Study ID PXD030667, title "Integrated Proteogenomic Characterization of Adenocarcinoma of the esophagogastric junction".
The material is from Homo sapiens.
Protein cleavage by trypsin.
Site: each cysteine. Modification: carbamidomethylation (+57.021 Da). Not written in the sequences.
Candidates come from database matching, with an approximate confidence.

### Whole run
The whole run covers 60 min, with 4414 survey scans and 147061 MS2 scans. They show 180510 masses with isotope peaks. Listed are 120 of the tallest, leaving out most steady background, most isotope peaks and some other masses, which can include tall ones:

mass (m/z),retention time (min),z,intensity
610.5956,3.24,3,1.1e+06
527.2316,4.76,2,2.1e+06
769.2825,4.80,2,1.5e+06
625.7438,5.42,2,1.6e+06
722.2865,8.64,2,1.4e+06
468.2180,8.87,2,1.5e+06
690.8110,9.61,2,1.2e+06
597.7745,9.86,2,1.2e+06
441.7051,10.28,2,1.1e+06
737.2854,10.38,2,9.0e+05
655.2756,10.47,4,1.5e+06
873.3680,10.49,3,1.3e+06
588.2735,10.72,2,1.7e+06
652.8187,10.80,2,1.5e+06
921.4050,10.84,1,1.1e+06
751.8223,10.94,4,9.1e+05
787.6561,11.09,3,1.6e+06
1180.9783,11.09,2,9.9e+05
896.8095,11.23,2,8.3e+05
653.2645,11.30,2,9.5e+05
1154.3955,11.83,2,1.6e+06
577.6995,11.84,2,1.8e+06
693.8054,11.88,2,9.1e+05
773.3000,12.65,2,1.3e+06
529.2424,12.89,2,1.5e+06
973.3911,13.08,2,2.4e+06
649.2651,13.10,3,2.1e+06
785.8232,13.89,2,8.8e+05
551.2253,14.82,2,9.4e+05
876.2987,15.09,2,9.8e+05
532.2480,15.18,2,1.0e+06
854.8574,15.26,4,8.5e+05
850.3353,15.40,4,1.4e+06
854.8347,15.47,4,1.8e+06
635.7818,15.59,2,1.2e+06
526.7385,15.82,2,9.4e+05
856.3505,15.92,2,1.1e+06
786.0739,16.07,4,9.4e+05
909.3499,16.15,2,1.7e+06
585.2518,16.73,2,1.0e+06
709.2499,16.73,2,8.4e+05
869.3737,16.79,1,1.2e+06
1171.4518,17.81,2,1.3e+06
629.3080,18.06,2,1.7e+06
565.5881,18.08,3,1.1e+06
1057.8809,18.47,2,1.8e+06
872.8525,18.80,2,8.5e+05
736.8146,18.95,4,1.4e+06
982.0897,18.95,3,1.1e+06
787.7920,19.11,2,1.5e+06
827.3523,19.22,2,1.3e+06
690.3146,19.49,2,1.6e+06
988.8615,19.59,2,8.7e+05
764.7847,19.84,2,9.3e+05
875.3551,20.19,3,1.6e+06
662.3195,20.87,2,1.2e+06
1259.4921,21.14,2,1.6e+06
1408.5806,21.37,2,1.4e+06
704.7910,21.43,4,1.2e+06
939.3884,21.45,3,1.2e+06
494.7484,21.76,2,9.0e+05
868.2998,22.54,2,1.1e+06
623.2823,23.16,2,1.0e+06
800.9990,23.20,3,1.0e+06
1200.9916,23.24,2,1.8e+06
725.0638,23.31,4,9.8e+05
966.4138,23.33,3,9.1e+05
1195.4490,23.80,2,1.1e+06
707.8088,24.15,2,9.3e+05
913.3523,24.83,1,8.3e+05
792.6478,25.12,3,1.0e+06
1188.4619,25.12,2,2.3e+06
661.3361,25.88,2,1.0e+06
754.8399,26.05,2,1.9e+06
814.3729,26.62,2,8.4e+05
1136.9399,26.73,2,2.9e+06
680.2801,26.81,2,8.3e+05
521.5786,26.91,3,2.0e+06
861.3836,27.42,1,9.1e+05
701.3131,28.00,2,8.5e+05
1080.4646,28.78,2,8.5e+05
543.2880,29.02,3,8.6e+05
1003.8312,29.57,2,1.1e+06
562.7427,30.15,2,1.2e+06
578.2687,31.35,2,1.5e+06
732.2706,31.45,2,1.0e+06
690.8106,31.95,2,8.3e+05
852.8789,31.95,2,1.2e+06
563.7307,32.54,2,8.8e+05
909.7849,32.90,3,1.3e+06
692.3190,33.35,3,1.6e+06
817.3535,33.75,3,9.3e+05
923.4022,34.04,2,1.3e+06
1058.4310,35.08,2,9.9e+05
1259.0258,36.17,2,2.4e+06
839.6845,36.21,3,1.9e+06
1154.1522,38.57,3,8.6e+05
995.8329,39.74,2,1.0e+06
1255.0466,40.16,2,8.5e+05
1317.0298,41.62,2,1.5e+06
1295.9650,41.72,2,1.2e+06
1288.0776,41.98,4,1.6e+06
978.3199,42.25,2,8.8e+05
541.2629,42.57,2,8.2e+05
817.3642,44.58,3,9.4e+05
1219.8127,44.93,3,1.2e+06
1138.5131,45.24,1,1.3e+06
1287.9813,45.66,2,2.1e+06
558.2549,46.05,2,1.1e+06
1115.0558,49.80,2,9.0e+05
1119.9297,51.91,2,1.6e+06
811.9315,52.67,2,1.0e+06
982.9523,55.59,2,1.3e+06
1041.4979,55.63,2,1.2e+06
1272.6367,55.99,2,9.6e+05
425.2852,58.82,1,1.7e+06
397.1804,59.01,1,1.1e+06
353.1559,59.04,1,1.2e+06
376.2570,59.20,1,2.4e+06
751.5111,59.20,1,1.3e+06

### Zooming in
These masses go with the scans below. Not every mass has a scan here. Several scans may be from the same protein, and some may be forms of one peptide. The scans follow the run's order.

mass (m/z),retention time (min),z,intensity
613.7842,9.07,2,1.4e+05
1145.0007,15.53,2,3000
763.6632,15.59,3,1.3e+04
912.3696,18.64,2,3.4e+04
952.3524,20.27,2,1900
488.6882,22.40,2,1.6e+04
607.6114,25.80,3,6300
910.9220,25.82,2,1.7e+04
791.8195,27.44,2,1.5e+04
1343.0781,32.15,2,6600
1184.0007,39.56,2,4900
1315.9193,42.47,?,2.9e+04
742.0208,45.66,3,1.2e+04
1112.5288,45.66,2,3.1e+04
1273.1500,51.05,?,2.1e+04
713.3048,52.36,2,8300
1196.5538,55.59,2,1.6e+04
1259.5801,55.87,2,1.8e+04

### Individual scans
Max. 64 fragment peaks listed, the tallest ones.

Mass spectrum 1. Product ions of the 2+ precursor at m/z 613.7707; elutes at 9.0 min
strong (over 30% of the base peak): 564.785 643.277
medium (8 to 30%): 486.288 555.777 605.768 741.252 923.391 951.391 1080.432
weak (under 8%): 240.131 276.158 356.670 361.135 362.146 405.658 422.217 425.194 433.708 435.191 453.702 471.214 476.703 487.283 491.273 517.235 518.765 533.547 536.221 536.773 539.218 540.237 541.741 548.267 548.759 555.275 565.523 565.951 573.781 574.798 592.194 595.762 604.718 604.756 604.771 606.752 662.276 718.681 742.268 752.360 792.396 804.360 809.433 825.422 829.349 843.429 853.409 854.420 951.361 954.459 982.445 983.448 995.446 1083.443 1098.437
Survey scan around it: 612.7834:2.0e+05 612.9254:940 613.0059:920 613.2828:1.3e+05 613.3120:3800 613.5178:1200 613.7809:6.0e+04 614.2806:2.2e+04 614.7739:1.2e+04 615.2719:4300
Fragment ions: y_2 at 276.158; y_4 at 486.288; y_7^2+ at 433.708; y_8 at 995.446; y_9^2+ at 541.741; b_4 at 361.135; b_5 at 517.235; b_7 at 741.252; b_9 at 951.391; b_10 at 1080.432; y_7-NH3^2+ at 425.194; b_7-H3PO4 at 643.277; b_9-H3PO4 at 853.409; b_10-H3PO4 at 982.445; a_9 at 923.391; p-H3PO4^2+ at 564.785; p-H2O^2+ at 604.771
Peptide candidates:
* GSSERGS[Phospho]PIEK (confidence 99%)
From: Zinc finger transcription factor Trps1 (TRPS1, Q9UHF7)

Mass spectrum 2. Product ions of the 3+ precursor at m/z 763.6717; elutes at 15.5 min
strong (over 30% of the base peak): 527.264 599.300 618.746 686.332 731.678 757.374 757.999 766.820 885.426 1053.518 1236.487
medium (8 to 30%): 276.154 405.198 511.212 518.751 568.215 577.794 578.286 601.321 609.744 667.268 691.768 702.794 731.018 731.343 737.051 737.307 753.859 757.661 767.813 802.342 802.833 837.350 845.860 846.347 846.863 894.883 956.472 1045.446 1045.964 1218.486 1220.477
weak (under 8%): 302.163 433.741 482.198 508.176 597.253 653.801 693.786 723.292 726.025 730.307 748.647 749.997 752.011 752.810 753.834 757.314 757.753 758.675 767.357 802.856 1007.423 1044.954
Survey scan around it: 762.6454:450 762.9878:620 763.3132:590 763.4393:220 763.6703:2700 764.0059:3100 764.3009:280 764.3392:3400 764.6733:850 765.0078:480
Fragment ions: y_2 at 276.154; y_3 at 405.198; y_5 at 599.300; y_6 at 686.332; y_7 at 757.374; y_8 at 885.426; y_9 at 956.472; y_10 at 1053.518; y_10^2+ at 527.264; y_11^2+ at 577.794; y_19^2+ at 1044.954; b_8^2+ at 482.198; b_10^2+ at 568.215; b_11 at 1236.487; b_11^2+ at 618.746; b_12^2+ at 667.268; b_13^2+ at 702.794; b_14^2+ at 766.820; b_15^2+ at 802.342; b_16^2+ at 845.860; b_19^2+ at 1007.423; y_10-NH3^2+ at 518.751; b_11-H2O at 1218.486; b_11-H2O^2+ at 609.744; b_13-H3PO4^2+ at 653.801; b_13-H2O^2+ at 693.786; b_16-NH3^2+ at 837.350; p-H3PO4^3+ at 731.018; p-H2O^3+ at 757.661; p-NH3^3+ at 757.999
Peptide candidates:
* SIHKS[Phospho]SQDGDTPAQASPPEEK (confidence 45%)
* SIHKSS[Phospho]QDGDTPAQASPPEEK (confidence 30%)
* S[Phospho]IHKSSQDGDTPAQASPPEEK (confidence 20%)
Positional isomers that this scan does not fully resolve.
From: Rho GTPase-activating protein 27 (ARHGAP27, Q6ZUM4)

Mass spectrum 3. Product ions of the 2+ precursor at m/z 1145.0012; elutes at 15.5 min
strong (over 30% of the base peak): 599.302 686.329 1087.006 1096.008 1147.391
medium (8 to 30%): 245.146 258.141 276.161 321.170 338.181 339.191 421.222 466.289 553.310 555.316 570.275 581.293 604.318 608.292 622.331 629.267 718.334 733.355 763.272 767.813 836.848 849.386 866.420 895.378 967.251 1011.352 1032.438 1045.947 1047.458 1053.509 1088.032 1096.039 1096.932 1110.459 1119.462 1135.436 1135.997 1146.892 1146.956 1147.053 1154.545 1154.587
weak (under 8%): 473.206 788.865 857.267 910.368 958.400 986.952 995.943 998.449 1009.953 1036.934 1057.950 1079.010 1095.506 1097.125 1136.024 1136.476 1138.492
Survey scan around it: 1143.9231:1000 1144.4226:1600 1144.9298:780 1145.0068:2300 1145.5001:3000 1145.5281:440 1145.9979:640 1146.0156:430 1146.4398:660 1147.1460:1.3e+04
Fragment ions: y_2 at 276.161; y_5 at 599.302; y_6 at 686.329; y_10 at 1053.509; y_11 at 1154.587; b_3 at 338.181; b_5 at 553.310; b_10 at 1135.436; y_2-H2O at 258.141; y_5-H2O at 581.293; y_19-H3PO4^2+ at 995.943; b_6-H3PO4 at 622.331; b_11-H3PO4 at 1138.492; b_16-H2O^2+ at 836.848; p-H3PO4^2+ at 1096.008; p-H2O^2+ at 1135.997; p-NH3^2+ at 1136.476
Peptide candidates:
* SIHKSS[Phospho]QDGDTPAQASPPEEK (confidence 75%)
* SIHKS[Phospho]SQDGDTPAQASPPEEK (confidence 10%)
Positional isomers that this scan does not fully resolve.
From: Rho GTPase-activating protein 27 (ARHGAP27, Q6ZUM4)

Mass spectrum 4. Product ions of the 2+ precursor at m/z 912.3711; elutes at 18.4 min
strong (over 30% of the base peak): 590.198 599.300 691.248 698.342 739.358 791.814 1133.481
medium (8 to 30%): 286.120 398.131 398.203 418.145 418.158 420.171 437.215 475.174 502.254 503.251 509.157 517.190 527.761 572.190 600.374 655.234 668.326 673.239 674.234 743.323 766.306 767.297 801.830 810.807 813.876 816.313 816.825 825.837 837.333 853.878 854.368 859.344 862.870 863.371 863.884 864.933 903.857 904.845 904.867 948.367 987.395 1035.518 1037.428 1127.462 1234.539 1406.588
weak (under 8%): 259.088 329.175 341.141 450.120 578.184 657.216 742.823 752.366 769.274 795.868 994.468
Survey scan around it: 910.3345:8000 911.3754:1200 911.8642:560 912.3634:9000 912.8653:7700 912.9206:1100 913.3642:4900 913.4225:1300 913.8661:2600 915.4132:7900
Fragment ions: y_4 at 502.254; y_5 at 599.300; y_6 at 766.306; y_7 at 837.333; y_10 at 1133.481; y_11 at 1234.539; y_13 at 1406.588; b_4 at 418.158; b_5 at 475.174; b_6 at 590.198; b_7 at 691.248; b_9 at 859.344; b_10 at 987.395; y_6-H3PO4 at 668.326; y_7-H3PO4 at 739.358; y_8-NH3 at 948.367; y_10-H3PO4 at 1035.518; y_15-H2O^2+ at 816.313; y_15-NH3^2+ at 816.825; b_6-H2O at 572.190; b_7-H2O at 673.239; b_7-NH3 at 674.234; b_12-H3PO4 at 1127.462; p-H3PO4^2+ at 863.371; p-NH3^2+ at 903.857; int. TPAQ at 398.203
Peptide candidates:
* SSQDGDTPAQAS[Phospho]PPEEK (confidence 99%)
From: Rho GTPase-activating protein 27 (ARHGAP27, Q6ZUM4)

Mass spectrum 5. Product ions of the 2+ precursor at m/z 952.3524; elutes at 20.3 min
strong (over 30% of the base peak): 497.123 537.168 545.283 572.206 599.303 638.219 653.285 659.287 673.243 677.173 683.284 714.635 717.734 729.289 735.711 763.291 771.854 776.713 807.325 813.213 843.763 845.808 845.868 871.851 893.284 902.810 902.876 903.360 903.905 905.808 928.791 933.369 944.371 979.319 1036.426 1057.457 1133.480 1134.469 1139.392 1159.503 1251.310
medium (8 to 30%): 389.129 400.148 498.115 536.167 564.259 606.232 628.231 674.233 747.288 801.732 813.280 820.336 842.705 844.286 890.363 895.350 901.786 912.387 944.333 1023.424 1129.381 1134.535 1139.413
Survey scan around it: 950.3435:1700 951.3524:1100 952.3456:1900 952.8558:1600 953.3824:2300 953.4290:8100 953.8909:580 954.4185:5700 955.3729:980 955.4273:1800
Fragment ions: y_5 at 599.303; y_9 at 1036.426; y_10 at 1133.480; b_4 at 498.115; b_4-H3PO4 at 400.148; b_6-H3PO4 at 572.206; b_7-H3PO4 at 673.243; p-H3PO4^2+ at 903.360
Peptide candidates:
* S[Phospho]SQDGDTPAQAS[Phospho]PPEEK (confidence 50%)
* SS[Phospho]QDGDTPAQAS[Phospho]PPEEK (confidence 25%)
* SSQDGDT[Phospho]PAQAS[Phospho]PPEEK (confidence 15%)
Positional isomers that this scan does not fully resolve.
From: Rho GTPase-activating protein 27 (ARHGAP27, Q6ZUM4)

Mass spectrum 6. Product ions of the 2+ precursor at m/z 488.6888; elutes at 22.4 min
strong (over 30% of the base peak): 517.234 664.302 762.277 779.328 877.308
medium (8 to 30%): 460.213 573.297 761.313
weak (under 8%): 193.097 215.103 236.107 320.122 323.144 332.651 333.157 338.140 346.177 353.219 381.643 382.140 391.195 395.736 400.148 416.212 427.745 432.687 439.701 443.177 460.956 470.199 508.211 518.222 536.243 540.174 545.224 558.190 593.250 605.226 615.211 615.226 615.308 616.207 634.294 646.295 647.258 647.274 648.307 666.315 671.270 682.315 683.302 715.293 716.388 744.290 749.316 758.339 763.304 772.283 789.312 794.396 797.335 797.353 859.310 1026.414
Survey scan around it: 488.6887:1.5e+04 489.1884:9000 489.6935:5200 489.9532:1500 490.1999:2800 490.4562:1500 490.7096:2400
Fragment ions: y_3 at 391.195; y_4 at 558.190; y_5 at 615.211; y_6 at 762.277; y_6^2+ at 381.643; y_7 at 877.308; b_2 at 215.103; y_4-H3PO4 at 460.213; y_4-H2O at 540.174; y_5-H3PO4 at 517.234; y_6-H3PO4 at 664.302; y_6-H3PO4^2+ at 332.651; y_7-H3PO4 at 779.328; y_7-H2O at 859.310; p-H3PO4^2+ at 439.701; int. DFG at 320.122
Peptide candidates:
* VDFGS[Phospho]SER (confidence 95%)
From: Rho GTPase-activating protein 27 (ARHGAP27, Q6ZUM4)

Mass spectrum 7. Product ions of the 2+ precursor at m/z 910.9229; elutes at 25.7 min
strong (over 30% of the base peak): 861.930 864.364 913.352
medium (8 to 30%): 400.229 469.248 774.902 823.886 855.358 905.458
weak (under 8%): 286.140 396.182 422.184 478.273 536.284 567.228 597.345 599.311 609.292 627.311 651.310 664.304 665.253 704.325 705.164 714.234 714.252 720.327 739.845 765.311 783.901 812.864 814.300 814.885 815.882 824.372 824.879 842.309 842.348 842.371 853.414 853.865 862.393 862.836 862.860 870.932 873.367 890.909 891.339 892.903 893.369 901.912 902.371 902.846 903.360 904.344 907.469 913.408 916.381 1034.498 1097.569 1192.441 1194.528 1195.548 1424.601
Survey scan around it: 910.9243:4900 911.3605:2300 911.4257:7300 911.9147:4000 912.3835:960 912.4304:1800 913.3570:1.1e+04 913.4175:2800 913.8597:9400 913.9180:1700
Fragment ions: y_3 at 400.229; y_4 at 567.228; y_7 at 905.458; y_8 at 1034.498; y_9 at 1194.528; y_12^2+ at 704.325; y_13^2+ at 739.845; y_15^2+ at 823.886; b_8 at 627.311; b_10 at 916.381; y_4-H3PO4 at 469.248; y_5-H3PO4 at 597.345; y_15-H3PO4^2+ at 774.902; y_15-H2O^2+ at 814.885; b_5-H2O at 396.182; b_8-H2O at 609.292; a_8 at 599.311; p-H3PO4^2+ at 861.930; p-H2O^2+ at 901.912
Peptide candidates:
* SSPAAGGVCEPLKS[Phospho]PQR (confidence 99%)
From: Zinc finger transcription factor Trps1 (TRPS1, Q9UHF7)

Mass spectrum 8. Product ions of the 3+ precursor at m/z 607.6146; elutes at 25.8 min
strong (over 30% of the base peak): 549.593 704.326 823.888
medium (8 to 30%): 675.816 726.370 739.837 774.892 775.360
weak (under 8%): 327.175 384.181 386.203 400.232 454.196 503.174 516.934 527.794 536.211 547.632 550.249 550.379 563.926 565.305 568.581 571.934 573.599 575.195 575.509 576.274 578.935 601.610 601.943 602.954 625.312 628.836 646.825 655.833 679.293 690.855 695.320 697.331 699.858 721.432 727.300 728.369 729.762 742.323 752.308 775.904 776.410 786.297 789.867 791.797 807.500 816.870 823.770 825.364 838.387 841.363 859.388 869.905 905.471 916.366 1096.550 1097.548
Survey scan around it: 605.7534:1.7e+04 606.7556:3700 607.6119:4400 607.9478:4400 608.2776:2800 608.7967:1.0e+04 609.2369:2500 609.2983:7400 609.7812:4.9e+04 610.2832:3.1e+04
The same neutral mass as scan 7, at another charge and at about the same time. Shared peaks include scan 7's b_10, y_3, y_7, y_12^2+, y_13^2+ and y_15^2+.
Fragment ions: y_3 at 400.232; y_5 at 695.320; y_7 at 905.471; y_11^2+ at 675.816; y_12^2+ at 704.326; y_13^2+ at 739.837; y_14^2+ at 775.360; y_15^2+ at 823.888; y_15^3+ at 549.593; b_10 at 916.366; y_9-H3PO4 at 1096.550; y_13-H3PO4^2+ at 690.855; y_14-H3PO4^2+ at 726.370; b_16-H3PO4^2+ at 774.892; p-H2O^3+ at 601.610; p-NH3^3+ at 601.943; y_9-H3PO4 iso1 at 1097.548
Peptide candidates:
* SSPAAGGVCEPLKS[Phospho]PQR (confidence 99%)
From: Zinc finger transcription factor Trps1 (TRPS1, Q9UHF7)

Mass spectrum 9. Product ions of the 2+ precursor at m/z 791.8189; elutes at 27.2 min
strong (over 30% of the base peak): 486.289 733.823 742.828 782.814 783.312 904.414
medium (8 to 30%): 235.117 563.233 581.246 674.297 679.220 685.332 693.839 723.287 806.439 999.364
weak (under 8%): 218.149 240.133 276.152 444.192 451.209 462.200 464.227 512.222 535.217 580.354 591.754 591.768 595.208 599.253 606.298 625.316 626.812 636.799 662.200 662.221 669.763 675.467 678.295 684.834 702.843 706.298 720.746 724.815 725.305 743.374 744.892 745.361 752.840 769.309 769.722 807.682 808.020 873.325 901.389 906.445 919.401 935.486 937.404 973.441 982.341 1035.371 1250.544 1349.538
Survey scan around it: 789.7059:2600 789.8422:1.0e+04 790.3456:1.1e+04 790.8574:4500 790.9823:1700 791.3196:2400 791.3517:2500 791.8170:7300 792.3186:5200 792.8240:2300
Fragment ions: y_2 at 276.152; y_4 at 486.289; y_8 at 904.414; y_12^2+ at 723.287; b_2 at 235.117; b_4 at 512.222; b_5 at 679.220; b_7 at 873.325; y_8-H3PO4 at 806.439; y_8-NH3^2+ at 444.192; y_9-H3PO4 at 973.441; y_11-H3PO4 at 1250.544; y_12-H3PO4^2+ at 674.297; b_5-H3PO4 at 581.246; b_5-NH3 at 662.200; b_6-H3PO4 at 678.295; b_9-H3PO4 at 999.364; p-H3PO4^2+ at 742.828; p-H2O^2+ at 782.814; p-H2O^2+ iso1 at 783.312
Peptide candidates:
* HPNYS[Phospho]PPGS[Phospho]PIEK (confidence 99%)
From: Zinc finger transcription factor Trps1 (TRPS1, Q9UHF7)

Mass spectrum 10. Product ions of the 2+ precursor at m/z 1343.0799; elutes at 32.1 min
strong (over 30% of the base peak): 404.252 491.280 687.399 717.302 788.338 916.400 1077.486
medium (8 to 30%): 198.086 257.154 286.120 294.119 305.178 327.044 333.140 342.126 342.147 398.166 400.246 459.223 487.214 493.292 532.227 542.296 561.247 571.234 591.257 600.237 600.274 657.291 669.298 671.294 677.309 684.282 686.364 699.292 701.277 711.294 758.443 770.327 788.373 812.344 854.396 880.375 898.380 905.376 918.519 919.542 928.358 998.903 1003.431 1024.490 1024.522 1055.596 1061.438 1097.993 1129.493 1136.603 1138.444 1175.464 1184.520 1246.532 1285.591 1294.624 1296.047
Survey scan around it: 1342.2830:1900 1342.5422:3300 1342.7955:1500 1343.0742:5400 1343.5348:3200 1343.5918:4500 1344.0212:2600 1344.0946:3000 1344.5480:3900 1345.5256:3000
Fragment ions: y_3 at 305.178; y_4 at 404.252; y_5 at 491.280; y_7 at 687.399; y_8 at 854.396; y_10 at 1024.522; y_21^2+ at 1077.486; b_5 at 532.227; b_7 at 717.302; b_8 at 788.338; b_9 at 916.400; b_10 at 1003.431; b_6-H2O at 571.234; b_7-H2O at 699.292; b_8-H2O at 770.327; b_9-H2O at 898.380
Peptide candidates:
* ATEETGQAQSGQANCQGLS[Phospho]PVSVASK (confidence 90%)
From: Zinc finger transcription factor Trps1 (TRPS1, Q9UHF7)

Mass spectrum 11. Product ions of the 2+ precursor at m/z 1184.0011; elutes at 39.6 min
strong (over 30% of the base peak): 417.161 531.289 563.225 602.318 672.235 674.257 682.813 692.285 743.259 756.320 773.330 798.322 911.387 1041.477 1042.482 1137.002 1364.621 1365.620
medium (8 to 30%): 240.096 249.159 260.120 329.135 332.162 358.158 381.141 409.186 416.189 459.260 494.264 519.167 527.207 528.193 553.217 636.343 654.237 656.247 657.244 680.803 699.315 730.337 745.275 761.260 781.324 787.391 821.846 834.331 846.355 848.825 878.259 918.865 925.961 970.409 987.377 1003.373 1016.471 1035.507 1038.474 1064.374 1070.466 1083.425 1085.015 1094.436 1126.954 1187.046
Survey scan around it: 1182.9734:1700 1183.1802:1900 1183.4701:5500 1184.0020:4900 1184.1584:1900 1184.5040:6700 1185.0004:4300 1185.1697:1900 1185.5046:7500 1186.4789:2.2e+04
Fragment ions: y_4 at 531.289; y_5 at 602.318; y_8 at 1041.477; y_11 at 1364.621; y_11^2+ at 682.813; b_4 at 417.161; b_6 at 674.257; b_7 at 773.330; b_9 at 1003.373; b_5-H2O at 528.193; b_6-H2O at 656.247; b_6-NH3 at 657.244; b_10-NH3 at 1083.425; y_11 iso1 at 1365.620
Peptide candidates:
* EESAEQVDDPPEPVY[Phospho]ANIER (confidence 85%)
From: Rho GTPase-activating protein 27 (ARHGAP27, Q6ZUM4)

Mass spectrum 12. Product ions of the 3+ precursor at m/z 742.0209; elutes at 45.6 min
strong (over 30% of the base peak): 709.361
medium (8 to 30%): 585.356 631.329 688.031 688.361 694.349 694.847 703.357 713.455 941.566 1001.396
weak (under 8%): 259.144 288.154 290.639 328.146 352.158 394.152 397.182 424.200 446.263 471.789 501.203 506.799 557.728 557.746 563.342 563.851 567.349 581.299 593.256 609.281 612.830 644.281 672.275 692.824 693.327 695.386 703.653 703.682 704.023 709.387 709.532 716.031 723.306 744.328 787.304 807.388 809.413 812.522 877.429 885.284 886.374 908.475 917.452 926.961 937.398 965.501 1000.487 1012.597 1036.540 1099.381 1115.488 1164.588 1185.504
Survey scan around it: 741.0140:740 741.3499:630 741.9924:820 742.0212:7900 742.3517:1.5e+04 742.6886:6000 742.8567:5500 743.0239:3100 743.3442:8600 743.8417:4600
Fragment ions: y_5 at 585.356; y_6 at 713.455; y_7 at 812.522; y_8 at 941.566; y_9 at 1012.597; y_9^2+ at 506.799; y_10^2+ at 563.342; b_6 at 885.284; b_8 at 1099.381; y_5-H2O at 567.349; b_3-H3PO4 at 397.182; b_5-H3PO4 at 672.275; b_6-H3PO4 at 787.304; b_6-H3PO4^2+ at 394.152; b_7-H3PO4 at 886.374; b_8-H3PO4 at 1001.396; b_8-H3PO4^2+ at 501.203; b_9-H3PO4^2+ at 557.746; b_10-H3PO4 at 1185.504; b_10-H3PO4^2+ at 593.256; p-H3PO4^3+ at 709.361
Peptide candidates:
* [Acetyl]-S[Phospho]REM[Oxidation]QDVDLAEVKPLVEK (confidence 99%)
From: Protein NDRG1 (NDRG1, Q92597)

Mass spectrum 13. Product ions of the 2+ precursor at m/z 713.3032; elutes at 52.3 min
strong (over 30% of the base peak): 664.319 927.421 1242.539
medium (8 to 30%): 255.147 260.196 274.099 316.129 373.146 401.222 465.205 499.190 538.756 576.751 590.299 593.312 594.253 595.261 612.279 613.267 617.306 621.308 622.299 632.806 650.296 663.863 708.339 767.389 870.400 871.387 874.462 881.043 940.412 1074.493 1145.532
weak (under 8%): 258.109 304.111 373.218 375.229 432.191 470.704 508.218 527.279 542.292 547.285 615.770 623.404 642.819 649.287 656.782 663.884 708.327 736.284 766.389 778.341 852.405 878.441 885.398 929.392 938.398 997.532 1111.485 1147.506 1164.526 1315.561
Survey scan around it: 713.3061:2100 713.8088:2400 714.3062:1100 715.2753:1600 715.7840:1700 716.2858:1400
Fragment ions: y_4 at 465.205; y_5 at 594.253; y_7 at 870.400; y_8 at 927.421; y_9 at 1074.493; y_10 at 1145.532; b_4 at 499.190; y_7-H2O at 852.405; b_4-H3PO4 at 401.222; b_6-H3PO4 at 621.308; p-H3PO4^2+ at 664.319
Peptide candidates:
* IS[Phospho]AFGYLECSAK (confidence 99%)
From: Rho-related GTP-binding protein RhoC (RHOC, P08134)

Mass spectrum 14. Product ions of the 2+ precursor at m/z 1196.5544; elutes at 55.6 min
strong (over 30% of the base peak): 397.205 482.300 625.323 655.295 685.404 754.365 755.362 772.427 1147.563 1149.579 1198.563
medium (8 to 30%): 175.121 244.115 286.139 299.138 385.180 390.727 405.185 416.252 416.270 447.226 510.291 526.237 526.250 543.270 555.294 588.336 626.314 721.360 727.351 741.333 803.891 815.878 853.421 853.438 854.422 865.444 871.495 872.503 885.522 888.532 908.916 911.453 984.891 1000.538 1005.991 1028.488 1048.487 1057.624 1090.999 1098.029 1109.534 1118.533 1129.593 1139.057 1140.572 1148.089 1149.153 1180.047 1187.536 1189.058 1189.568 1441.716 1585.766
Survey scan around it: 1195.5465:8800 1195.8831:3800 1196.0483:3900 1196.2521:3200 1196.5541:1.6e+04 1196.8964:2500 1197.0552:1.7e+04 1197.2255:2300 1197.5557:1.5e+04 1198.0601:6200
Fragment ions: y_1 at 175.121; y_4 at 416.270; y_6 at 588.336; y_7 at 685.404; y_8 at 772.427; y_9 at 871.495; y_10 at 1000.538; y_11 at 1129.593; b_4 at 397.205; b_5 at 510.291; b_6 at 625.323; b_7 at 754.365; b_8 at 853.438; y_14-H3PO4 at 1441.716; y_14-H3PO4^2+ at 721.360; y_21-H3PO4^2+ at 1098.029; a_5 at 482.300; p-H3PO4^2+ at 1147.563; p-H2O^2+ at 1187.536; int. EVG at 286.139; int. PAELD at 526.250; int. PAELDE at 655.295
Peptide candidates:
* VPAELDEVGS[Phospho]WEEVSPATAAVR (confidence 99%)
From: Rho GTPase-activating protein 27 (ARHGAP27, Q6ZUM4)

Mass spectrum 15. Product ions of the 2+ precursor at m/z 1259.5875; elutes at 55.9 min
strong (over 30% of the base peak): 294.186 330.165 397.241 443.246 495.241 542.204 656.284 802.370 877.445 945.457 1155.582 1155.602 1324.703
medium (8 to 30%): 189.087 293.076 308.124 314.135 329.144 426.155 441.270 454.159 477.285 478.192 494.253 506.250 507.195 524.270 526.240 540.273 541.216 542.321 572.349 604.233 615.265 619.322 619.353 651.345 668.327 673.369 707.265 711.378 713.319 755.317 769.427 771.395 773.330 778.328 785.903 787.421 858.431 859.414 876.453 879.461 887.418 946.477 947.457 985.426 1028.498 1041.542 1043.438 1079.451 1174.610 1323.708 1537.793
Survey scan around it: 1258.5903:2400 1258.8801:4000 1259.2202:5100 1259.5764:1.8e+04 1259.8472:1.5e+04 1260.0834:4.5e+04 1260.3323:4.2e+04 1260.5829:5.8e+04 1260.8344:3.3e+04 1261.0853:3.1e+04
Fragment ions: y_2 at 294.186; y_7 at 876.453; y_8 at 1043.438; b_3 at 330.165; b_4 at 443.246; b_5 at 542.321; b_7 at 771.395; y_7-H2O at 858.431; y_7-NH3 at 859.414; y_8-H3PO4 at 945.457; y_10-H3PO4 at 1155.602; y_12-H3PO4 at 1323.708; a_2 at 189.087; int. DLLV at 441.270
Peptide candidates:
* TDLLVNDNPDPAPLS[Phospho]PELQDFK (confidence 90%)
From: Zinc finger transcription factor Trps1 (TRPS1, Q9UHF7)

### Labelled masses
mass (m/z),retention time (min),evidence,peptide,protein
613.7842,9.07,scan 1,GSSERGS[Phospho]PIEK,TRPS1
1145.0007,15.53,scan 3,SIHKSS[Phospho]QDGDTPAQASPPEEK (site uncertain),ARHGAP27
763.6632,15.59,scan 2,SIHKS[Phospho]SQDGDTPAQASPPEEK (site uncertain),ARHGAP27
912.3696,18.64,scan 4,SSQDGDTPAQAS[Phospho]PPEEK,ARHGAP27
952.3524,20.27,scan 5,S[Phospho]SQDGDTPAQAS[Phospho]PPEEK (site uncertain),ARHGAP27
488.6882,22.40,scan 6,VDFGS[Phospho]SER,ARHGAP27
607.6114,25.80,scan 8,SSPAAGGVCEPLKS[Phospho]PQR,TRPS1
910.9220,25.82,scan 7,SSPAAGGVCEPLKS[Phospho]PQR,TRPS1
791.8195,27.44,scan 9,HPNYS[Phospho]PPGS[Phospho]PIEK,TRPS1
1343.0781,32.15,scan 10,ATEETGQAQSGQANCQGLS[Phospho]PVSVASK,TRPS1
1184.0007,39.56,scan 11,EESAEQVDDPPEPVY[Phospho]ANIER,ARHGAP27
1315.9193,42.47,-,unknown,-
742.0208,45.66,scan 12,[Acetyl]-S[Phospho]REM[Oxidation]QDVDLAEVKPLVEK,NDRG1
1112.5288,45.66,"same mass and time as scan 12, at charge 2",[Acetyl]-S[Phospho]REM[Oxidation]QDVDLAEVKPLVEK,NDRG1
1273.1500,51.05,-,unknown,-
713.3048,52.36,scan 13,IS[Phospho]AFGYLECSAK,RHOC
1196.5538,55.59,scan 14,VPAELDEVGS[Phospho]WEEVSPATAAVR,ARHGAP27
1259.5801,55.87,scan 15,TDLLVNDNPDPAPLS[Phospho]PELQDFK,TRPS1

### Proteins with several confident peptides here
- Scans 1, 7, 8, 9, 10 and 15: 5 peptides of Zinc finger transcription factor Trps1 (TRPS1, Q9UHF7). These scans cover residues 114-130, 160-185, 202-223, 1060-1070 and 1077-1089 of its 1281 residues.
- Scans 2, 3, 4, 5, 6, 11 and 14: 5 peptides of Rho GTPase-activating protein 27 (ARHGAP27, Q6ZUM4). These scans cover residues 214-233, 451-493 and 628-635 of its 889 residues.